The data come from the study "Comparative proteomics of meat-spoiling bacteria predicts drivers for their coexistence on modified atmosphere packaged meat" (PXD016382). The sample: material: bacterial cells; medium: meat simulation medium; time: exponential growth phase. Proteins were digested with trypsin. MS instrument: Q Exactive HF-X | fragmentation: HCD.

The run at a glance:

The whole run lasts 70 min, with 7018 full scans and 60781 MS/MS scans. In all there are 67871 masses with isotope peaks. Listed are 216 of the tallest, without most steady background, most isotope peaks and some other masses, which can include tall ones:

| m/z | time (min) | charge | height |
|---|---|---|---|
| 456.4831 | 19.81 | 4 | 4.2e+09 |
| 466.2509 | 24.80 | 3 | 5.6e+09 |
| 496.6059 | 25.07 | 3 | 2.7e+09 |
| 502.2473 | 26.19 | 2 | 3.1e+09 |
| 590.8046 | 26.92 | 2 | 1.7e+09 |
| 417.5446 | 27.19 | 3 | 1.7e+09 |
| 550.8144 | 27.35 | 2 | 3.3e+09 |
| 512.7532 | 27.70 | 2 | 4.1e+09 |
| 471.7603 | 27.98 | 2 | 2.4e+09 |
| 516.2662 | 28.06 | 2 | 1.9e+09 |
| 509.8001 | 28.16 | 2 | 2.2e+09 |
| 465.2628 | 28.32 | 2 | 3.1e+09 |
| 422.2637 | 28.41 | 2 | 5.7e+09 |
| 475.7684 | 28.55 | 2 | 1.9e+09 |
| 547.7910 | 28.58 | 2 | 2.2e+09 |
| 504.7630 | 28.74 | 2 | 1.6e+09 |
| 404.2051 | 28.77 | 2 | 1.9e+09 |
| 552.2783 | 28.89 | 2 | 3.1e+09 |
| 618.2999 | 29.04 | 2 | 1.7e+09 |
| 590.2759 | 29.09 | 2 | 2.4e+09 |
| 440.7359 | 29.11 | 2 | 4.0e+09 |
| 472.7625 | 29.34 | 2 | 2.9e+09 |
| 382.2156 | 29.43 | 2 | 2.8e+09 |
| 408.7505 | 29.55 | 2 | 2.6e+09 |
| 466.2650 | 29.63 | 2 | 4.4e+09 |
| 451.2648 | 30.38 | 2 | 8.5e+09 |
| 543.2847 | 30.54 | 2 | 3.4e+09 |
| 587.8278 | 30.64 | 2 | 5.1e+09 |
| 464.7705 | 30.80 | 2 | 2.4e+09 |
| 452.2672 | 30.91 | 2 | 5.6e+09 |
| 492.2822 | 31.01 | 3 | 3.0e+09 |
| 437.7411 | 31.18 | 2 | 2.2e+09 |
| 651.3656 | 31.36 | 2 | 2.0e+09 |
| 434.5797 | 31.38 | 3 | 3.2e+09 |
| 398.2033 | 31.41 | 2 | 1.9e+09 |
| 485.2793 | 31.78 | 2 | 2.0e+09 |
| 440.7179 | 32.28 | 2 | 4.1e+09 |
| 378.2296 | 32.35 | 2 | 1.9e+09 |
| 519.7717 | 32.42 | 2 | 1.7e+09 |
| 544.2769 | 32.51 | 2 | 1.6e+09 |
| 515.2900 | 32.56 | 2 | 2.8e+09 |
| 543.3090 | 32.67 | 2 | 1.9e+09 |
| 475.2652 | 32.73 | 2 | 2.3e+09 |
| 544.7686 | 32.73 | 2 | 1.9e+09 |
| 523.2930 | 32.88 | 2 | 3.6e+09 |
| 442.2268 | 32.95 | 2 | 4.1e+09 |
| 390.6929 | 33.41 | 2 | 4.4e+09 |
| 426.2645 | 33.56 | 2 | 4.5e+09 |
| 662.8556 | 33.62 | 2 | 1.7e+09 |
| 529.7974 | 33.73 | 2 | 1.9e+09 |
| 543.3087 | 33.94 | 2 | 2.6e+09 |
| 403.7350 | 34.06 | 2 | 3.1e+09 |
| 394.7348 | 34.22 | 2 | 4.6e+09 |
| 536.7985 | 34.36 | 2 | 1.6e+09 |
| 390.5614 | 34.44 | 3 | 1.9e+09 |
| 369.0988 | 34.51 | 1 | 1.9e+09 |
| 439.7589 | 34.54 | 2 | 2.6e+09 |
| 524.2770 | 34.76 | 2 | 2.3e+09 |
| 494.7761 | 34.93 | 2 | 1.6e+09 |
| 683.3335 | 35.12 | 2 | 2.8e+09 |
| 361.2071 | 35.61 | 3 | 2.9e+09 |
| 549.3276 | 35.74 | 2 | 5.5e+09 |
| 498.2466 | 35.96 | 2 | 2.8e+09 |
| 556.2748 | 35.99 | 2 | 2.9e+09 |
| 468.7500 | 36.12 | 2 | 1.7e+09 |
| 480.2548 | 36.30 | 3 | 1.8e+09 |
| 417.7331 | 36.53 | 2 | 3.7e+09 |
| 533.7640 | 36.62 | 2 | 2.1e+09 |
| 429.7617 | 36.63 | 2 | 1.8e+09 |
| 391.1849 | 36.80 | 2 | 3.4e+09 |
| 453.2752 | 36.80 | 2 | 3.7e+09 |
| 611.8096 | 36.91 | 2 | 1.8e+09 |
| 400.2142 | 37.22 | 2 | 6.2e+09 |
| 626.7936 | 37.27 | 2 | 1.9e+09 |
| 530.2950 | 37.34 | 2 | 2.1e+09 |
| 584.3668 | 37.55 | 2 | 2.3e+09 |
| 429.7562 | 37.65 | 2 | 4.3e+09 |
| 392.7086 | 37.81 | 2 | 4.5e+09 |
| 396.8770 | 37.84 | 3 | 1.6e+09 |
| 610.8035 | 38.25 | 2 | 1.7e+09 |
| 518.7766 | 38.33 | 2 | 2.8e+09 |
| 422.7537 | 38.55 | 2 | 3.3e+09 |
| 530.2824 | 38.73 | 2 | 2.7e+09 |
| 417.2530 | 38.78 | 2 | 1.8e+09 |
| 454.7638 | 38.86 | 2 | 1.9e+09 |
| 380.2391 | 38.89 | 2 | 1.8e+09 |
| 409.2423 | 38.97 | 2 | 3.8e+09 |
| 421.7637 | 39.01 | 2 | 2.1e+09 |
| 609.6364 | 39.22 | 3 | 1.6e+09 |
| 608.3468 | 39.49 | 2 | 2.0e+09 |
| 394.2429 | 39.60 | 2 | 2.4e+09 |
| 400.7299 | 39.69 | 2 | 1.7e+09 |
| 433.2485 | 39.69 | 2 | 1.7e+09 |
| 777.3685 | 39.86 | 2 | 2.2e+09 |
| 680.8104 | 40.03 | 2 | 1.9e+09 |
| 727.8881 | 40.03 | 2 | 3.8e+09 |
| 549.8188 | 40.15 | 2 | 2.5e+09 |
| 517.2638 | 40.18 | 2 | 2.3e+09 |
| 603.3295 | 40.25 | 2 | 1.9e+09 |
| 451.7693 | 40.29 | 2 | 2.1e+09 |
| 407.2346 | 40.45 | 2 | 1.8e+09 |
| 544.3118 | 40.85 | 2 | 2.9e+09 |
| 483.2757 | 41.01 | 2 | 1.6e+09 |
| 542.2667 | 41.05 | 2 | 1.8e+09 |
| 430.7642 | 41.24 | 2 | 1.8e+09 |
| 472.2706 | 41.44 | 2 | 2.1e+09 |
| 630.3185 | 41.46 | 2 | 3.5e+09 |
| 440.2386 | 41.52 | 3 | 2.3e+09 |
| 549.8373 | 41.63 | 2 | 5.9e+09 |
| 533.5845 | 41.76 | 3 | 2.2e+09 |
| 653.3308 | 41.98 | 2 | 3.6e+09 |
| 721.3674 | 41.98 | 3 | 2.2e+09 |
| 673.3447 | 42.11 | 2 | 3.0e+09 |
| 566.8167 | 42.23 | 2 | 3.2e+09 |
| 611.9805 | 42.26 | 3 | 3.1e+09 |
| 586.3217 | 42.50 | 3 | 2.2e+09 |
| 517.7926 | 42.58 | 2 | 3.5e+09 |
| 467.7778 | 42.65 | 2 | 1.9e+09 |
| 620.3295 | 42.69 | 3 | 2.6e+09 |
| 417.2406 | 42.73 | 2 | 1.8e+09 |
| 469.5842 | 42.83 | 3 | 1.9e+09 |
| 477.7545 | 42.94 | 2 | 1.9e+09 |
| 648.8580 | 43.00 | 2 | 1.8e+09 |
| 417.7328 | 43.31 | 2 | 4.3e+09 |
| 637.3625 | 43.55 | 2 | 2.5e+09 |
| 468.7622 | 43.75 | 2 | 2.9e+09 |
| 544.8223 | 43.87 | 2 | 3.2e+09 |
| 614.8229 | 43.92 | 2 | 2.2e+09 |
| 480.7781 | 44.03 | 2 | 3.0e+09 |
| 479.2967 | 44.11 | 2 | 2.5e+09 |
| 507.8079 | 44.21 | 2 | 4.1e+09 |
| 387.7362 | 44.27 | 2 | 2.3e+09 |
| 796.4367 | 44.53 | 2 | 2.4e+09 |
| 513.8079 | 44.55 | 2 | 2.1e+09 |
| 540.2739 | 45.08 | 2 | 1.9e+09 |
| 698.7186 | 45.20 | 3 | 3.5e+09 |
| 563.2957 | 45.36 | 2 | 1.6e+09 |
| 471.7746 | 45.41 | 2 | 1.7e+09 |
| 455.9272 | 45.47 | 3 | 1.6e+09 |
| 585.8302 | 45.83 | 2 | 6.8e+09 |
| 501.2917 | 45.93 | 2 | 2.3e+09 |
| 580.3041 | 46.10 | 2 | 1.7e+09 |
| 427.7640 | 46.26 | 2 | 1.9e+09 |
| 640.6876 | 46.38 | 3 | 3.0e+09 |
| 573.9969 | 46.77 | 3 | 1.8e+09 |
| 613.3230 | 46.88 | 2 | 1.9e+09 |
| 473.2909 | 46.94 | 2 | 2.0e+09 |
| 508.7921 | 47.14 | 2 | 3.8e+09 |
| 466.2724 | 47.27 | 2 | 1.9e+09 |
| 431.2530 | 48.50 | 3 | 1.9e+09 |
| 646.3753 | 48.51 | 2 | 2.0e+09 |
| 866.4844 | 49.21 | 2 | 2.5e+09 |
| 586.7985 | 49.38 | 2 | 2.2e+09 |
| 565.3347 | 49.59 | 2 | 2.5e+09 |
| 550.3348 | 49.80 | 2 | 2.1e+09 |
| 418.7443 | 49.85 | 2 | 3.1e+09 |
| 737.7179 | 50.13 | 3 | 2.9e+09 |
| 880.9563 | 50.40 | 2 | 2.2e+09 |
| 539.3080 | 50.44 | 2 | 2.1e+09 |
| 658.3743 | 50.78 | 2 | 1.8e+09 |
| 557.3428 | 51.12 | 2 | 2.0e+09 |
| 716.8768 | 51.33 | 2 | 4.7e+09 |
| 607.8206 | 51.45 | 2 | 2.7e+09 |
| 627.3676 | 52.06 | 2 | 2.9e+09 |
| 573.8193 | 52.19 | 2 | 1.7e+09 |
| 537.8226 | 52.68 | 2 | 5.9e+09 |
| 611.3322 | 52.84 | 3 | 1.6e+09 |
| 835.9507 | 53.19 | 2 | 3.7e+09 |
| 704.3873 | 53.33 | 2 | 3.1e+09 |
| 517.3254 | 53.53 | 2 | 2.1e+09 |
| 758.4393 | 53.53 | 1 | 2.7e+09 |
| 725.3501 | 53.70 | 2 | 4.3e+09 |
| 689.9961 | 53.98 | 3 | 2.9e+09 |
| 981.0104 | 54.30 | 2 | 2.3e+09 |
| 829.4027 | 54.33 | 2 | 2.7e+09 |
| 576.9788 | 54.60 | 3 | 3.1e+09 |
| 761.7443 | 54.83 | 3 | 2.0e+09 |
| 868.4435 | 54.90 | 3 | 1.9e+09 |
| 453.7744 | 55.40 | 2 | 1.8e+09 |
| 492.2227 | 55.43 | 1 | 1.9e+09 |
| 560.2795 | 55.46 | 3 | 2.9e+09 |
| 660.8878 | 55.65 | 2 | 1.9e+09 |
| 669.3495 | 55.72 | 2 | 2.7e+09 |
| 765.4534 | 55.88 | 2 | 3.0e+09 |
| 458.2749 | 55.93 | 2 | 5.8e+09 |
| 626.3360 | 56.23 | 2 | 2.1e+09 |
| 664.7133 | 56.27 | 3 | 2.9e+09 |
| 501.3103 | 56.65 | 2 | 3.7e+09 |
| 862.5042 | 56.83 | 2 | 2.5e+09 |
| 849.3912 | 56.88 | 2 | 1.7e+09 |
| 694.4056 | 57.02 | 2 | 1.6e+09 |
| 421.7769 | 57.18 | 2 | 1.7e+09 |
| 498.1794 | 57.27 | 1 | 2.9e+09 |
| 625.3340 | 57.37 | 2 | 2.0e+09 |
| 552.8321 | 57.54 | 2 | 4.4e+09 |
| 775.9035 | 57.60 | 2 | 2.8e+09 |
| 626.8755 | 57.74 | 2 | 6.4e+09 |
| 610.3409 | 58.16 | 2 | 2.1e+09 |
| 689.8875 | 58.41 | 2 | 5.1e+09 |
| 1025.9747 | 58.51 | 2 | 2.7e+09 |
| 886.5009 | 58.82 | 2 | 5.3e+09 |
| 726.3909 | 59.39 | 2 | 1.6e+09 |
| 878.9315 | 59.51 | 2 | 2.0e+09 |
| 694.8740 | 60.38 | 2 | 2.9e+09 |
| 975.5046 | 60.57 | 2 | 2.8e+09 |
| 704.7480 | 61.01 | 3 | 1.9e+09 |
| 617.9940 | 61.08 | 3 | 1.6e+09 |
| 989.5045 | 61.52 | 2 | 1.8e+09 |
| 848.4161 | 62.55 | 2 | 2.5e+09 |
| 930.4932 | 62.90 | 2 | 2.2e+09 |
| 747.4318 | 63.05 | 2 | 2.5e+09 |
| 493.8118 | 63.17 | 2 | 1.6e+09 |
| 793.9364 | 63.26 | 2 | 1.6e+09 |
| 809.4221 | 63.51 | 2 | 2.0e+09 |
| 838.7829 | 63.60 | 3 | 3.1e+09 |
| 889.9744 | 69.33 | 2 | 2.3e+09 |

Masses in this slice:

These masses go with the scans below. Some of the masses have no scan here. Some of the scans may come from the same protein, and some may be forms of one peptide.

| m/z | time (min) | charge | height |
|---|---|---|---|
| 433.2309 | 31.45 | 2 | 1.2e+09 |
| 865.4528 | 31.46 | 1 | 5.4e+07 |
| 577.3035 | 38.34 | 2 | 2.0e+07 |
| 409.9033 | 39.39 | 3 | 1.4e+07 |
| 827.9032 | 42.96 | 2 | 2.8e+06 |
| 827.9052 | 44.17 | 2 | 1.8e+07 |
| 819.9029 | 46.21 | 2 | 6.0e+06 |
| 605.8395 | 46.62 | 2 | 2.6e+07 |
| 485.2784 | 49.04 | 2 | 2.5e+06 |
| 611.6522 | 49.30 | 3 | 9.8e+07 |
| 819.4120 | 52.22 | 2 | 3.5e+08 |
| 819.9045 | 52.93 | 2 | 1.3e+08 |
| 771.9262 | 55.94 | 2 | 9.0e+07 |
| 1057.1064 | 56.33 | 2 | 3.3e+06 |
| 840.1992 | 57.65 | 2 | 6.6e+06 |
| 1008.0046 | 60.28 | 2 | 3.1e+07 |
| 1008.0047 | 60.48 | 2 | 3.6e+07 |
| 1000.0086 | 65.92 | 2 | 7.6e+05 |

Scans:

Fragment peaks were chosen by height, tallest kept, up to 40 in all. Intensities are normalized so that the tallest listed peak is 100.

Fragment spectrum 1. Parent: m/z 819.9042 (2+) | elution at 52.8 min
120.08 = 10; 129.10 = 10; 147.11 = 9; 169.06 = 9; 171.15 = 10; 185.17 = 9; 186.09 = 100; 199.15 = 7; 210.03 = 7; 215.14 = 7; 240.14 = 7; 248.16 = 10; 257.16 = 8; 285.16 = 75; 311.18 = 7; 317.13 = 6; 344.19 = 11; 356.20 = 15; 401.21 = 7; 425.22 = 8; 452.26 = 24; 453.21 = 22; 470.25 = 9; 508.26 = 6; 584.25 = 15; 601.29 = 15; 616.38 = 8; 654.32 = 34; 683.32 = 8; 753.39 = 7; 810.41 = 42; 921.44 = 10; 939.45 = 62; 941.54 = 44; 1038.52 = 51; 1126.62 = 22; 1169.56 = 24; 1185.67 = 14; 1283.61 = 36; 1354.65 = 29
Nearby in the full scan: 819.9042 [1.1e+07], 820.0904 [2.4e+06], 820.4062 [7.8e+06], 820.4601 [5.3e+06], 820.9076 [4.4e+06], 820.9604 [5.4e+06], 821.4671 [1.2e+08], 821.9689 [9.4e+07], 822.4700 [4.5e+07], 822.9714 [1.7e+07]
Best candidate: ANVANMVEGVSN[+0.9840]GFTK
Estimated confidence: confident
From: Large ribosomal subunit protein uL6 (rplF, A0AB35G0C2)
Peak assignments:
F immonium	120.08
y(1)-18	129.10
y(1)	147.11
b(2)-17	169.06
b(2)	186.09
y(2)	248.16
a(3)	257.16
b(3)	285.16
ANM internal	317.13
b(4)	356.20
y(4)	452.26
b(5)-17	453.21
b(5)	470.25
b(6)-17	584.25
b(6)	601.29
y(6)	654.32
b(7)-17	683.32
y(7)	753.39
y(8)	810.41
y(9)-18	921.44
y(9)	939.45
y(10)	1038.52
y(11)	1169.56
y(12)	1283.61
y(13)	1354.65

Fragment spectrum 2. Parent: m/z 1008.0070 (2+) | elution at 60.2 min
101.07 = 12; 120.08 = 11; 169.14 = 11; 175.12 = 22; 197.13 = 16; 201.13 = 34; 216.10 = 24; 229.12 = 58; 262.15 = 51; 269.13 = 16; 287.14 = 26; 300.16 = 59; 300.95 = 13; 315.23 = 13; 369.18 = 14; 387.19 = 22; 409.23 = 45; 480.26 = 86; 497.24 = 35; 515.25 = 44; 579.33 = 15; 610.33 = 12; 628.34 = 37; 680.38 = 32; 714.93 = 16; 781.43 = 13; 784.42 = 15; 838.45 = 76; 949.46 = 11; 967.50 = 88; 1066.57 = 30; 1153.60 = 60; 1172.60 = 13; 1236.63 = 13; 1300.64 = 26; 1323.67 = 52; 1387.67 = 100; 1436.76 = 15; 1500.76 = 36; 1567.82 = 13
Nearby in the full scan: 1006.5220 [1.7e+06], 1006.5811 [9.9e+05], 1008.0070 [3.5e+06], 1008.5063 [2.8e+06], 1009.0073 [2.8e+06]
Best candidate: DIASQISM[+15.9949]SVEGTTVAFSR
Estimated confidence: confident
From: Large ribosomal subunit protein uL6 (rplF, A0AB35G0C2)
Peak assignments:
Q immonium	101.07
F immonium	120.08
y(1)	175.12
a(2)	201.13
SQ internal	216.10
b(2)	229.12
y(2)	262.15
ASQ-18 internal	269.13
ASQ internal	287.14
b(3)	300.16
b(4)-18	369.18
b(4)	387.19
y(3)	409.23
y(4)	480.26
b(5)-18	497.24
b(5)	515.25
y(5)	579.33
b(6)-18	610.33
b(6)	628.34
y(6)	680.38
y(7)	781.43
y(8)	838.45
y(9)	967.50
y(10)	1066.57
y(11)	1153.60
y(12)-64	1236.63
y(12)	1300.64
y(13)-64	1323.67
y(13)	1387.67
y(14)-64	1436.76
y(14)	1500.76

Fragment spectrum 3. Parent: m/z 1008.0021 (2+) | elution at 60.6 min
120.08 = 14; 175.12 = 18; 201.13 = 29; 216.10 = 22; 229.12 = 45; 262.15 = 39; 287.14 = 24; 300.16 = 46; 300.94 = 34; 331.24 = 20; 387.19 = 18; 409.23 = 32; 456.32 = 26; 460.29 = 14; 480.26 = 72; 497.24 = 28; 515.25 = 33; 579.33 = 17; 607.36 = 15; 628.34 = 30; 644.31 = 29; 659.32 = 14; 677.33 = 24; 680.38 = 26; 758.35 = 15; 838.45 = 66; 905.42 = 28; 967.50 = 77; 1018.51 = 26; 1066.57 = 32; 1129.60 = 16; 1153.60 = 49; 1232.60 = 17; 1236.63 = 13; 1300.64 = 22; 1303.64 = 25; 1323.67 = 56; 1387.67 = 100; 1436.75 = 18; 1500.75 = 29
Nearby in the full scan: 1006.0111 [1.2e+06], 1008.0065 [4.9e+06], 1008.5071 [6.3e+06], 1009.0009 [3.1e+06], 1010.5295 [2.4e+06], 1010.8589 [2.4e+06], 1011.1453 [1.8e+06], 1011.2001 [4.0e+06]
The same precursor as scan 2 and at about the same time. Shared peaks include scan 2's y(6), y(8), y(9), y(10), y(11), y(12), y(13) and y(14).
Best candidate: DIASQISM[+15.9949]SVEGTTVAFSR
Estimated confidence: confident
From: Large ribosomal subunit protein uL6 (rplF, A0AB35G0C2)
Peak assignments:
F immonium	120.08
y(1)	175.12
a(2)	201.13
SQ internal	216.10
b(2)	229.12
y(2)	262.15
ASQ internal	287.14
b(3)	300.16
b(4)	387.19
y(3)	409.23
y(4)	480.26
b(5)-18	497.24
b(5)	515.25
y(5)	579.33
b(6)	628.34
y(6)	680.38
y(8)	838.45
y(9)	967.50
y(10)	1066.57
y(11)	1153.60
y(12)-64	1236.63
y(12)	1300.64
y(13)-64	1323.67
y(13)	1387.67
y(14)-64	1436.75
y(14)	1500.75

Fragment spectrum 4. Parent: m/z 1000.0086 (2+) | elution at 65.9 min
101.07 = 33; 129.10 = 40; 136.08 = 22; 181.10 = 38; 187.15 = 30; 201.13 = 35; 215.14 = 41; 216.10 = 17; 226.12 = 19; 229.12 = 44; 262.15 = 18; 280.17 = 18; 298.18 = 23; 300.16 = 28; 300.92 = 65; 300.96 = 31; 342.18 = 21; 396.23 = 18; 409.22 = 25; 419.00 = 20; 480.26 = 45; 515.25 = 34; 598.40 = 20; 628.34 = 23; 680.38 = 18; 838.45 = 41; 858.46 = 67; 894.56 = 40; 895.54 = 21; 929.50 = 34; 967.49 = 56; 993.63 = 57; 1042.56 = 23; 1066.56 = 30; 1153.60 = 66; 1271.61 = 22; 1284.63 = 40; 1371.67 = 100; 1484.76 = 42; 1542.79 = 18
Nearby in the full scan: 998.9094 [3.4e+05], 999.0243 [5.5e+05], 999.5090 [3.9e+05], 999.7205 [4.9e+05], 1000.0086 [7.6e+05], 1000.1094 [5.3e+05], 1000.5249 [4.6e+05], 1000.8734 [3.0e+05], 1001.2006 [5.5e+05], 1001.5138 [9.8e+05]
Compared with scan 3, the neutral mass is about 15.99 Da lighter. Shared peaks include scan 3's y(2), y(3), y(4), y(6), y(8), y(9), y(10) and y(11). Shifted by that mass: that scan's y(12) to 1284.63, y(13) to 1371.67, y(14) to 1484.76.
Best candidate: DIASQISMSVEGTTVAFSR
Estimated confidence: confident
From: Large ribosomal subunit protein uL6 (rplF, A0AB35G0C2)
Peak assignments:
Q immonium	101.07
a(2)	201.13
SQ internal	216.10
b(2)	229.12
y(2)	262.15
b(3)	300.16
y(3)	409.22
y(4)	480.26
b(5)	515.25
b(6)	628.34
y(6)	680.38
y(8)	838.45
y(9)	967.49
y(10)	1066.56
y(11)	1153.60
y(12)	1284.63
y(13)	1371.67
y(14)	1484.76

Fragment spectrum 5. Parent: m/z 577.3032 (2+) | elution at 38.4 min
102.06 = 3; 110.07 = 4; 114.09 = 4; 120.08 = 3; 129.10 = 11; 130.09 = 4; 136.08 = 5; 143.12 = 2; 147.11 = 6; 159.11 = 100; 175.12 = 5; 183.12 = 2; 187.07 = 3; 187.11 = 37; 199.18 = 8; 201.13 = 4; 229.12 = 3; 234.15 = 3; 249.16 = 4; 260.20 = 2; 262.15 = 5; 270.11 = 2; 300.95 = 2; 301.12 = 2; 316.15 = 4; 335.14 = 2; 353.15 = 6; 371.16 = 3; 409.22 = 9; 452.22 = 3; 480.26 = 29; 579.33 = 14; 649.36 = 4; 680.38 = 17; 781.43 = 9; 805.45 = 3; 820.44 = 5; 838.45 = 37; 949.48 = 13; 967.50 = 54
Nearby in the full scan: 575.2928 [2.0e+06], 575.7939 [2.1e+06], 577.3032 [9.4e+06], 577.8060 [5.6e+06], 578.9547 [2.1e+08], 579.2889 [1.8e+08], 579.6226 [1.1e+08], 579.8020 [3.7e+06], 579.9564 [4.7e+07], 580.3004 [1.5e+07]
Against scan 4, this peptide measures about 845.41 Da lighter. Shared peaks include scan 4's y(2), y(3), y(4), y(6), y(8) and y(9).
Best candidate: SVEGTTVAFSR
Estimated confidence: confident
From: Large ribosomal subunit protein uL6 (rplF, A0AB35G0C2)
Peak assignments:
E immonium	102.06
F immonium	120.08
a(2)	159.11
y(1)	175.12
TV-18 internal	183.12
EG internal	187.07
b(2)	187.11
TV internal	201.13
VE internal	229.12
y(2)	262.15
b(3)	316.15
y(3)	409.22
y(4)	480.26
y(5)	579.33
y(6)	680.38
y(7)	781.43
y(8)-18	820.44
y(8)	838.45
y(9)-18	949.48
y(9)	967.50

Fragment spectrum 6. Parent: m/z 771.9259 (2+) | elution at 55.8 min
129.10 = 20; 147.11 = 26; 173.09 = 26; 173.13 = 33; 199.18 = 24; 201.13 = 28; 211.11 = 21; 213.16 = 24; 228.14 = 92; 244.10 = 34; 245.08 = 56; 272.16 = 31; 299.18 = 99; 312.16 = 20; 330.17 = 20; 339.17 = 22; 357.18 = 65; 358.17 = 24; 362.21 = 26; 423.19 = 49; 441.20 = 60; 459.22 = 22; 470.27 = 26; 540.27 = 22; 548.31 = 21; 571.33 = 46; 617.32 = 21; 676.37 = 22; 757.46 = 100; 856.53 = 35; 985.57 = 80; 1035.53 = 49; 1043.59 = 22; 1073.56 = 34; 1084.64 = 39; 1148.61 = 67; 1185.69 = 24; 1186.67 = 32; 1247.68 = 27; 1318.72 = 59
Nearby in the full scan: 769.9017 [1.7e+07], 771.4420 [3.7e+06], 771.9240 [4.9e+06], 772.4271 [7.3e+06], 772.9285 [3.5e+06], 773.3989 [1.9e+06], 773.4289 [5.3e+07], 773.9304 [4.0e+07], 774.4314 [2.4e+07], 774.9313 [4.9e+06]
Best candidate: EDLTVEVPDALTIK
Estimated confidence: confident
From: Large ribosomal subunit protein uL6 (rplF, A0AB35G0C2)
Peak assignments:
y(1)-18	129.10
y(1)	147.11
b(2)	245.08
VPD internal	312.16
a(3)	330.17
b(3)	358.17
b(4)-18	441.20
b(4)	459.22
b(5)-18	540.27
y(7)	757.46
y(8)	856.53
y(9)	985.57
y(10)	1084.64
y(11)	1185.69

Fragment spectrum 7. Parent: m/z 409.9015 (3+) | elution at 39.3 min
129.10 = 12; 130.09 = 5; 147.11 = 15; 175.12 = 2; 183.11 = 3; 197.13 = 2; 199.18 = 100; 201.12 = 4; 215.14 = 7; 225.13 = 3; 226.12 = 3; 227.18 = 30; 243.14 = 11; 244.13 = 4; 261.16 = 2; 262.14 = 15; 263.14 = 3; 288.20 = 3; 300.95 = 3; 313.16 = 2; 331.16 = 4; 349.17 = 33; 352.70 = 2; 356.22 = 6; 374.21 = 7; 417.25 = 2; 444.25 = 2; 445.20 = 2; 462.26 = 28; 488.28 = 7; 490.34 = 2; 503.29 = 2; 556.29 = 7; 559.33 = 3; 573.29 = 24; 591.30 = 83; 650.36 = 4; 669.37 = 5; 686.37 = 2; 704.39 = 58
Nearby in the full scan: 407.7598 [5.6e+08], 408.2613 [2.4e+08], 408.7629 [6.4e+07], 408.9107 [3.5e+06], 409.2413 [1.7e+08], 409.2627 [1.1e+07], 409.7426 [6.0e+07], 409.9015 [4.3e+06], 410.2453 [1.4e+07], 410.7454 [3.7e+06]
Best candidate: QRVGDLAAEIR
Estimated confidence: fairly confident
From: Large ribosomal subunit protein uL6 (rplF, A0AB35G0C2)
Peak assignments:
y(1)	175.12
y(2)	288.20
y(3)	417.25
y(4)	488.28
b(5)	556.29
b(6)	669.37
Another precursor seems to contribute: ILELSDK/2 at m/z 409.24, with y(1) 147.11, b(2) 227.18, y(2) 262.14, y(3) 349.17, b(3) 356.22, y(4) 462.26, y(5) 591.30, y(6) 704.39

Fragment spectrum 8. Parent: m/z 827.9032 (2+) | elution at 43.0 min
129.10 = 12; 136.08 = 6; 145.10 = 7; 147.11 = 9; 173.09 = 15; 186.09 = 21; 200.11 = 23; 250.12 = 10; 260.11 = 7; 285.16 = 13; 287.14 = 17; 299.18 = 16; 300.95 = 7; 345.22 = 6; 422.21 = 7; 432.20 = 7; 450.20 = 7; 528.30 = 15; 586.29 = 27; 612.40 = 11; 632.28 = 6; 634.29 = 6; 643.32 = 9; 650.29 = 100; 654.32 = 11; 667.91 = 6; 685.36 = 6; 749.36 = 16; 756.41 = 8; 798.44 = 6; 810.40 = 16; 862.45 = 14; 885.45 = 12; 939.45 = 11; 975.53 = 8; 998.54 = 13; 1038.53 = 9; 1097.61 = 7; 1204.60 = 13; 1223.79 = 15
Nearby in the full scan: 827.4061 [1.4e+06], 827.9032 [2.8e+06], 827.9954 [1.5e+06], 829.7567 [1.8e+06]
Compared with scan 1, the neutral mass is about 16.00 Da heavier. Shared peaks include that scan's b(2), b(3), y(1), y(6), y(8), y(9) and y(10).
Best candidate: ANVANM[+15.9949]VEGVSN[+0.9840]GFTK
Estimated confidence: fairly confident
From: Large ribosomal subunit protein uL6 (rplF, A0AB35G0C2)
Peak assignments:
y(1)-18	129.10
y(1)	147.11
b(2)	186.09
b(3)	285.16
VANM[+15.9949] internal	432.20
y(6)	654.32
y(8)	810.40
y(9)	939.45
y(10)	1038.53

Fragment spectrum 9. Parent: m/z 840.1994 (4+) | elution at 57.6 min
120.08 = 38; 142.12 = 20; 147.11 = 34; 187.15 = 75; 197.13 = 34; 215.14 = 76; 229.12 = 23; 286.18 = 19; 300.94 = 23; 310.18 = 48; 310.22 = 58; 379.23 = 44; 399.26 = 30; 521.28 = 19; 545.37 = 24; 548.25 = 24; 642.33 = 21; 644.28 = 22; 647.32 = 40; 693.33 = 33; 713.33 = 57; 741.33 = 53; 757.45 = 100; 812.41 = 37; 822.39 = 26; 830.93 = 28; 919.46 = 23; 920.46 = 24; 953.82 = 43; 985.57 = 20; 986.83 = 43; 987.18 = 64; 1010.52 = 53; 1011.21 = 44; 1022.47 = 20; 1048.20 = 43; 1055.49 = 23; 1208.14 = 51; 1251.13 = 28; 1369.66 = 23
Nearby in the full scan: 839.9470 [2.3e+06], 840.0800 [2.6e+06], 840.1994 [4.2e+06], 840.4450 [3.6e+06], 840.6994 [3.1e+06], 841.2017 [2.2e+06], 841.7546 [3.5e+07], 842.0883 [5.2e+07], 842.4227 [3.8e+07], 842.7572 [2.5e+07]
Best candidate: LTLAVGYSHPVDFEEREDLTVEVPDALTIK selected as M+1
Estimated confidence: fairly confident
From: Large ribosomal subunit protein uL6 (rplF, A0AB35G0C2)
Peak assignments:
F immonium	120.08
y(1)	147.11
a(2)	187.15
b(2)-18	197.13
b(2)	215.14
DL internal	229.12
TLA internal	286.18
b(3)-18	310.22
y(7)^2	379.23
b(4)	399.26
y(5)	545.37
y(7)	757.45
y(25)^3	953.82
y(9)	985.57
y(26)^3	986.83
y(27)^3	1010.52
y(28)^3	1048.20
y(21)^2	1208.14
b(22)^2	1251.13

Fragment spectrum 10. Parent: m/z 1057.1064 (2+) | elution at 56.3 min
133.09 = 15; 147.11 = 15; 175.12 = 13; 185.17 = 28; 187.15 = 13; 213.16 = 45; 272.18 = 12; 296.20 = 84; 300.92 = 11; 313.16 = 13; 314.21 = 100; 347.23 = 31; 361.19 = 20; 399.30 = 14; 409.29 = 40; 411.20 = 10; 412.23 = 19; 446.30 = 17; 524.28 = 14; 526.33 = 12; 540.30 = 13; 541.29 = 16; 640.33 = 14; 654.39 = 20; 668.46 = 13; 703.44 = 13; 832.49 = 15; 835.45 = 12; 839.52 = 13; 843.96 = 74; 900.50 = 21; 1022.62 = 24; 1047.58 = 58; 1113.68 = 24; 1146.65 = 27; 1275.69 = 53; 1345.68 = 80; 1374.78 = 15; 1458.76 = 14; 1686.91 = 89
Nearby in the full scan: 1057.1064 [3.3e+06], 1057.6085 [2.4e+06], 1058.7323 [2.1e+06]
Best candidate: VITLPTNVEVSQEGTVVTVK
Estimated confidence: confident
From: Large ribosomal subunit protein uL6 (rplF, A0AB35G0C2)
Peak assignments:
y(1)	147.11
a(2)	185.17
b(2)	213.16
b(3)-18	296.20
PTN internal	313.16
b(3)	314.21
y(3)	347.23
b(4)-18	409.29
PTNV internal	412.23
y(4)	446.30
y(7)	703.44
y(8)	832.49
y(16)-17^2	835.45
y(16)^2	843.96
y(17)^2	900.50
y(10)	1047.58
y(11)	1146.65
y(12)	1275.69
y(13)	1374.78
y(16)	1686.91
Another precursor seems to contribute: LLQGELLPTEGTITIGDGER/2 at m/z 1056.58, with y(1) 175.12, y(3) 361.19, b(6) 654.39, y(13) 1345.68, y(14) 1458.76

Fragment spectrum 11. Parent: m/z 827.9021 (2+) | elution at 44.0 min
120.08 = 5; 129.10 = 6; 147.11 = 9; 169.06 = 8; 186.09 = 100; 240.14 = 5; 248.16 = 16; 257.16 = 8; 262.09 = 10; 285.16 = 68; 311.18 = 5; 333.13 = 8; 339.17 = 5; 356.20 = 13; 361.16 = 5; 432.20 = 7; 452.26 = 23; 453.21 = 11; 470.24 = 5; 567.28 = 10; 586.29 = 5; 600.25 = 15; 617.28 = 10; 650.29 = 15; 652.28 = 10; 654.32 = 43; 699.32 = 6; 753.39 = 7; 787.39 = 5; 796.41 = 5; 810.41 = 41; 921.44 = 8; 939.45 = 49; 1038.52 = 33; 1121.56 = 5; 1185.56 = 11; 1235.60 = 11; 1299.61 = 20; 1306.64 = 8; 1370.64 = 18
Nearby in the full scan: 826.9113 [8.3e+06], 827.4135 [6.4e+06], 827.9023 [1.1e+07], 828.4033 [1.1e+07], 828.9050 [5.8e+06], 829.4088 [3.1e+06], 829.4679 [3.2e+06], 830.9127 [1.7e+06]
The same precursor as scan 8. The peaks in common include that scan's b(2), b(3), y(1), y(6), y(8), y(9) and y(10).
Best candidate: ANVANM[+15.9949]VEGVSN[+0.9840]GFTK
Estimated confidence: confident
From: Large ribosomal subunit protein uL6 (rplF, A0AB35G0C2)
Peak assignments:
F immonium	120.08
y(1)-18	129.10
y(1)	147.11
b(2)-17	169.06
b(2)	186.09
y(2)	248.16
a(3)	257.16
NM[+15.9949] internal	262.09
b(3)	285.16
ANM[+15.9949] internal	333.13
b(4)-17	339.17
b(4)	356.20
NM[+15.9949]V internal	361.16
VANM[+15.9949] internal	432.20
y(4)	452.26
b(5)	470.24
y(5)	567.28
b(6)-17	600.25
b(6)	617.28
y(6)	654.32
b(7)-17	699.32
y(7)	753.39
y(8)	810.41
y(9)-18	921.44
y(9)	939.45
y(10)	1038.52
y(11)-64	1121.56
y(11)	1185.56
y(12)-64	1235.60
y(12)	1299.61
y(13)-64	1306.64
y(13)	1370.64

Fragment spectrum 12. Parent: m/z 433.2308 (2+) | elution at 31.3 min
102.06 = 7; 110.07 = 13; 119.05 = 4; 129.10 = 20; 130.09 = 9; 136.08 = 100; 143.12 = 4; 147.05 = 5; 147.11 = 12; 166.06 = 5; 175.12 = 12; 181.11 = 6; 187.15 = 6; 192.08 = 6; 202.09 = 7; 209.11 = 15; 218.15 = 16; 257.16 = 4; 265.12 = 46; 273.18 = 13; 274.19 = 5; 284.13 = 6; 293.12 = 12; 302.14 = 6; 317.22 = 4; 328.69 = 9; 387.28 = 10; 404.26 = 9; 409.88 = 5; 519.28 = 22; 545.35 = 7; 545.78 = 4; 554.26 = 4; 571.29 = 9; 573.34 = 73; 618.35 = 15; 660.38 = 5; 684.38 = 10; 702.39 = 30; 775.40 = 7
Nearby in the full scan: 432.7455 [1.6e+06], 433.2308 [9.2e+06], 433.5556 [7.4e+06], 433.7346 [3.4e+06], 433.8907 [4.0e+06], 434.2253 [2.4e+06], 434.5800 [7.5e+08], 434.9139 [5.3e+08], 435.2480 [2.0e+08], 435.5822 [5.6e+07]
Best candidate: YEGEIVR
Estimated confidence: confident
From: Large ribosomal subunit protein uL6 (rplF, A0AB35G0C2)
Peak assignments:
E immonium	102.06
Y immonium	136.08
y(1)	175.12
y(2)-17	257.16
a(2)	265.12
y(2)	274.19
b(2)	293.12
y(3)	387.28
y(5)	573.34
y(6)-18	684.38
y(6)	702.39

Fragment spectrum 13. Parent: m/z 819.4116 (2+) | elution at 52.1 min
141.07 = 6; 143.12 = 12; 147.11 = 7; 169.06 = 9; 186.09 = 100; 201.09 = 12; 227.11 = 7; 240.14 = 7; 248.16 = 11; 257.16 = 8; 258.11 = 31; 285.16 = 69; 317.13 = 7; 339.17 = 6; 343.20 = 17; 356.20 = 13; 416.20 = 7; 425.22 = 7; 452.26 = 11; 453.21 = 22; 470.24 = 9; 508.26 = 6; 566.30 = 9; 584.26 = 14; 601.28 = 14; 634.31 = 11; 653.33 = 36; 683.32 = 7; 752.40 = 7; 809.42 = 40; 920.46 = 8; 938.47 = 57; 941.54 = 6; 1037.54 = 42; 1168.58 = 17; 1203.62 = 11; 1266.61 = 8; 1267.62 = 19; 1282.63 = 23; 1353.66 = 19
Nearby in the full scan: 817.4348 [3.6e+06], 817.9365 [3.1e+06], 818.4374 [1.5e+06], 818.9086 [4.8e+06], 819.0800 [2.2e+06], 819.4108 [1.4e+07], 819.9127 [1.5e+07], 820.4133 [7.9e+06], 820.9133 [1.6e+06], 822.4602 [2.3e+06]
Against scan 1, the neutral mass is about 0.99 Da lighter. The peaks in common include that scan's b(2), b(3), b(4), b(5), b(6), y(1), y(2) and y(4). Moved by the same mass: scan 1's y(6) to 653.33, y(7) to 752.40, y(8) to 809.42, y(9) to 938.47, y(10) to 1037.54.
Best candidate: ANVANMVEGVSNGFTK
Estimated confidence: confident
From: Large ribosomal subunit protein uL6 (rplF, A0AB35G0C2)
Peak assignments:
y(1)	147.11
b(2)-17	169.06
b(2)	186.09
y(2)	248.16
a(3)	257.16
b(3)	285.16
ANM internal	317.13
b(4)-17	339.17
b(4)	356.20
VANM internal	416.20
y(4)	452.26
b(5)-17	453.21
b(5)	470.24
y(5)	566.30
b(6)-17	584.26
b(6)	601.28
y(6)	653.33
b(7)-17	683.32
y(7)	752.40
y(8)	809.42
y(9)-18	920.46
y(9)	938.47
y(10)	1037.54
y(11)	1168.58
y(12)	1282.63
y(13)	1353.66

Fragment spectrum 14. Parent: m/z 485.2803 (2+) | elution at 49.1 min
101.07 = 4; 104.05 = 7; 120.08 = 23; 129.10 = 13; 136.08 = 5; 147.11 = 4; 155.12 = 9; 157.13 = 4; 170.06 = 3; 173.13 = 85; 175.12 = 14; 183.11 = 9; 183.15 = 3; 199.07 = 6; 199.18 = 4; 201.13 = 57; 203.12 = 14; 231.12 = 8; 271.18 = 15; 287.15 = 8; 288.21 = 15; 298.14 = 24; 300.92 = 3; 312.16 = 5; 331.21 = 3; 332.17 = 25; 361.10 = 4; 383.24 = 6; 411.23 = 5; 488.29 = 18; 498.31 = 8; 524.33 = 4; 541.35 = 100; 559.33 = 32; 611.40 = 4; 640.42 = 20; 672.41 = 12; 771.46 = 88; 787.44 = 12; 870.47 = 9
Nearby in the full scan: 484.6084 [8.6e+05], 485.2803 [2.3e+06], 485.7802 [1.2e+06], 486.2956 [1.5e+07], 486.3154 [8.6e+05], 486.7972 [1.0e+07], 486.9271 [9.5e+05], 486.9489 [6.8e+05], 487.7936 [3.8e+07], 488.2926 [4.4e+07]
Compared with scan 7, this peptide measures about 258.14 Da lighter. Shared peaks include scan 7's y(1), y(2) and y(4). Shifted by that mass: that scan's b(5) to 298.14 (b(3) here), b(6) to 411.23 (b(4) here).
Best candidate: [+26.0157]-VGDLAAEIR
Estimated confidence: leaning
From: Large ribosomal subunit protein uL6 (rplF, A0AB35G0C2), if the peptide is right
Peak assignments:
a(2)	155.12
y(1)	175.12
b(2)	183.11
y(2)-17	271.18
y(2)	288.21
b(3)	298.14
a(4)	383.24
b(4)	411.23
y(4)	488.29
y(5)	559.33
y(6)	672.41
y(7)	787.44

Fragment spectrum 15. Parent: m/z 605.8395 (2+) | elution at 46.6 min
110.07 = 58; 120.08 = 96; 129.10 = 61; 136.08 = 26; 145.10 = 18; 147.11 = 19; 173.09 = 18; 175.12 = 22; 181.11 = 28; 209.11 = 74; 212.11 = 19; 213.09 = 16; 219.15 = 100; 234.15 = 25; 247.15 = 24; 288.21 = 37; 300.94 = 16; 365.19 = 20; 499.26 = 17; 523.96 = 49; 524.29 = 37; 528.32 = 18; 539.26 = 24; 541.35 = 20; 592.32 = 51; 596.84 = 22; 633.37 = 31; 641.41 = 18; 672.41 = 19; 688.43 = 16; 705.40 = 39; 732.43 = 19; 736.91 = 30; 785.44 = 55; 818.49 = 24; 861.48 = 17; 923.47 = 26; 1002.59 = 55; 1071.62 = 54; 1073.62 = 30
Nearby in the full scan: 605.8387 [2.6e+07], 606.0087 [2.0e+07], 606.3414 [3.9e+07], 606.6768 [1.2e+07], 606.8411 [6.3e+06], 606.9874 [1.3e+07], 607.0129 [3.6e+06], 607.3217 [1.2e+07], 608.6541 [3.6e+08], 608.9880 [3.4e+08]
Best candidate: ATGYLIGQLM[+15.9949]K
Estimated confidence: fairly confident
From: Aspartyl/glutamyl-tRNA(Asn/Gln) amidotransferase subunit B (gatB, A0AB35G1J9)
Peak assignments:
y(1)-18	129.10
Y immonium	136.08
a(2)	145.10
y(1)	147.11
b(2)	173.09
b(3)-18	212.11
y(5)-64	528.32
y(5)	592.32
y(6)-64	641.41
y(6)	705.40
y(7)	818.49

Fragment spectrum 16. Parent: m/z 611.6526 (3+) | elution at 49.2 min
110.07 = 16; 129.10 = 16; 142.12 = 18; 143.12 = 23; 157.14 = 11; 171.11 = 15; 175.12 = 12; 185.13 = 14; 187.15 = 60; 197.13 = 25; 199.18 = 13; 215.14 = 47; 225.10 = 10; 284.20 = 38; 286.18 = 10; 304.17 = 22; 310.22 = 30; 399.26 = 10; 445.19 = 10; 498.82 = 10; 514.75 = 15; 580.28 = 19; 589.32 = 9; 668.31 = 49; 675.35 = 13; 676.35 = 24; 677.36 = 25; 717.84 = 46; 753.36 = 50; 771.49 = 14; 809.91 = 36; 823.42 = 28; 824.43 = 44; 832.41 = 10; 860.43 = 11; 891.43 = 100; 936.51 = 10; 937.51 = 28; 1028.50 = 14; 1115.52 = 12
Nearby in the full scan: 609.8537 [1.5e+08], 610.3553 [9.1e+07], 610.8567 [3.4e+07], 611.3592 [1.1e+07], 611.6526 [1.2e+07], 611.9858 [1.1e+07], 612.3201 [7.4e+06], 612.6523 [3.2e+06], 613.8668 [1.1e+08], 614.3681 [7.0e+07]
Best candidate: LTLAVGYSHPVDFEER
Estimated confidence: confident
From: Large ribosomal subunit protein uL6 (rplF, A0AB35G0C2)
Peak assignments:
H immonium	110.07
AV-28 internal	143.12
LA-28 internal	157.14
AV internal	171.11
y(1)	175.12
LA internal	185.13
a(2)	187.15
b(2)-18	197.13
b(2)	215.14
SH internal	225.10
LAV internal	284.20
y(2)	304.17
b(3)-18	310.22
b(4)	399.26
GYSH internal	445.19
y(8)^2	514.75
y(4)	580.28
y(11)^2	668.31
y(12)^2	717.84
y(13)^2	753.36
y(14)^2	809.91
y(15)^2	860.43
y(7)	891.43
y(8)	1028.50
y(9)	1115.52

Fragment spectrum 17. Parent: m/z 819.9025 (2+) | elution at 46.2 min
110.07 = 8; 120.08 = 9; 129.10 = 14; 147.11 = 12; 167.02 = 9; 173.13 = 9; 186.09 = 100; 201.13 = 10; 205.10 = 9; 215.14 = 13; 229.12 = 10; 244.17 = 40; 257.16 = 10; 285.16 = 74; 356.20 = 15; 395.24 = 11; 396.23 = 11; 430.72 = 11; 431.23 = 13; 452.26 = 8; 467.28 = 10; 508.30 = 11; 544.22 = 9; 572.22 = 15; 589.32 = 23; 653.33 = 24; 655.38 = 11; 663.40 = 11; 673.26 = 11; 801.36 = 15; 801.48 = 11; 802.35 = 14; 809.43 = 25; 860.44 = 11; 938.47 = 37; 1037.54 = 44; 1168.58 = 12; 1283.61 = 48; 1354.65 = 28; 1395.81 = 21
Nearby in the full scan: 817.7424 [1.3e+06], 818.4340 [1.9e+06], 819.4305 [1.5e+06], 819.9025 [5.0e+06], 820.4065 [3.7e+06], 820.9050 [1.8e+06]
The same precursor as scan 1, but 7 min earlier. A modification may sit on another residue here, which would move the fragments between the two sites. The peaks in common include scan 1's b(2), b(3), b(4), y(1), y(4), y(12) and y(13).
Best candidate: ANVAN[+0.9840]MVEGVSNGFTK
Estimated confidence: confident
From: Large ribosomal subunit protein uL6 (rplF, A0AB35G0C2)
Peak assignments:
F immonium	120.08
y(1)-18	129.10
y(1)	147.11
b(2)	186.09
VE-28 internal	201.13
GF internal	205.10
VE internal	229.12
a(3)	257.16
b(3)	285.16
b(4)	356.20
y(3)	395.24
y(4)	452.26
y(6)	653.33
y(8)	809.43
y(9)	938.47
y(10)	1037.54
y(11)	1168.58
y(12)	1283.61
y(13)	1354.65

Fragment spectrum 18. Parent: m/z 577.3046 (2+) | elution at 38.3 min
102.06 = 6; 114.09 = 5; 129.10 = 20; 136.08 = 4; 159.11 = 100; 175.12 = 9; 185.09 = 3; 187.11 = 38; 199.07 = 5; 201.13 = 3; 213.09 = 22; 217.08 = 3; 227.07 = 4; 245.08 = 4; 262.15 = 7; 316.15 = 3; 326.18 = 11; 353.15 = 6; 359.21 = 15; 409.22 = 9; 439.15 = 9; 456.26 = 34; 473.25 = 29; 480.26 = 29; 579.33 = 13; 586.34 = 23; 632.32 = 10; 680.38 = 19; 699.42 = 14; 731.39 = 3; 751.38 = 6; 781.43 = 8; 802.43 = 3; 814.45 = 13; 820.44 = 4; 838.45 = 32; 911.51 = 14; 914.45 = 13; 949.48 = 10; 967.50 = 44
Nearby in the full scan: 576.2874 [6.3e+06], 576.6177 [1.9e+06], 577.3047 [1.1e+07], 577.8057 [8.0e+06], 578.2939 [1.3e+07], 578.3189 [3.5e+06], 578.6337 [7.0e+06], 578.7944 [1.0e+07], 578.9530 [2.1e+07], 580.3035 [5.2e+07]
Same precursor as scan 5 and at about the same time. The peaks in common include scan 5's y(2), y(3), y(4), y(5), y(6), y(7), y(8) and y(9).
Best candidate: SVEGTTVAFSR
Estimated confidence: confident
From: Large ribosomal subunit protein uL6 (rplF, A0AB35G0C2)
Peak assignments:
E immonium	102.06
a(2)	159.11
y(1)	175.12
b(2)	187.11
TV internal	201.13
y(2)	262.15
b(3)	316.15
y(3)	409.22
y(4)	480.26
y(5)	579.33
y(6)	680.38
y(7)	781.43
y(8)-18	820.44
y(8)	838.45
y(9)-18	949.48
y(9)	967.50

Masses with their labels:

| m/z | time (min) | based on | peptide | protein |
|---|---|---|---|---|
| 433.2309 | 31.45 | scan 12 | YEGEIVR | rplF |
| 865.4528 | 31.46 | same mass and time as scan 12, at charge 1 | YEGEIVR | rplF |
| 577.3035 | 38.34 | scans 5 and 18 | SVEGTTVAFSR | rplF |
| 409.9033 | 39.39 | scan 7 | QRVGDLAAEIR | rplF |
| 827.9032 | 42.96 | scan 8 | ANVANM[+15.9949]VEGVSN[+0.9840]GFTK | rplF |
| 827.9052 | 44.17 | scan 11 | ANVANM[+15.9949]VEGVSN[+0.9840]GFTK | rplF |
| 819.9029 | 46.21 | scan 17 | ANVAN[+0.9840]MVEGVSNGFTK | rplF |
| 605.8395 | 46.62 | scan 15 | ATGYLIGQLM[+15.9949]K | gatB |
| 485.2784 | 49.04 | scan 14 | [+26.0157]-VGDLAAEIR (uncertain) | rplF, if the peptide is right |
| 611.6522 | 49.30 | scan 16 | LTLAVGYSHPVDFEER | rplF |
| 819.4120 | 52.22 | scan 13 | ANVANMVEGVSNGFTK | rplF |
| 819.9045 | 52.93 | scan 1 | ANVANMVEGVSN[+0.9840]GFTK | rplF |
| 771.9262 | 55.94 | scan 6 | EDLTVEVPDALTIK | rplF |
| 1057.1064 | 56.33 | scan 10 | VITLPTNVEVSQEGTVVTVK | rplF |
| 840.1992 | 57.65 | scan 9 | LTLAVGYSHPVDFEEREDLTVEVPDALTIK selected as M+1 | rplF |
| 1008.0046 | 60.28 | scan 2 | DIASQISM[+15.9949]SVEGTTVAFSR | rplF |
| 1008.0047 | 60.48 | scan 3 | DIASQISM[+15.9949]SVEGTTVAFSR | rplF |
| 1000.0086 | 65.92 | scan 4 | DIASQISMSVEGTTVAFSR | rplF |

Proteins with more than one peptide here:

- Scans 1, 2, 3, 4, 5, 6, 7, 8, 9, 10, 11, 12, 13, 16, 17 and 18: 9 peptides of Large ribosomal subunit protein uL6 (rplF, A0AB35G0C2). These scans cover residues 8-27, 36-54, 70-85, 103-132, 139-149 and 164-170 of its 178 residues. Scan 14 may belong here too.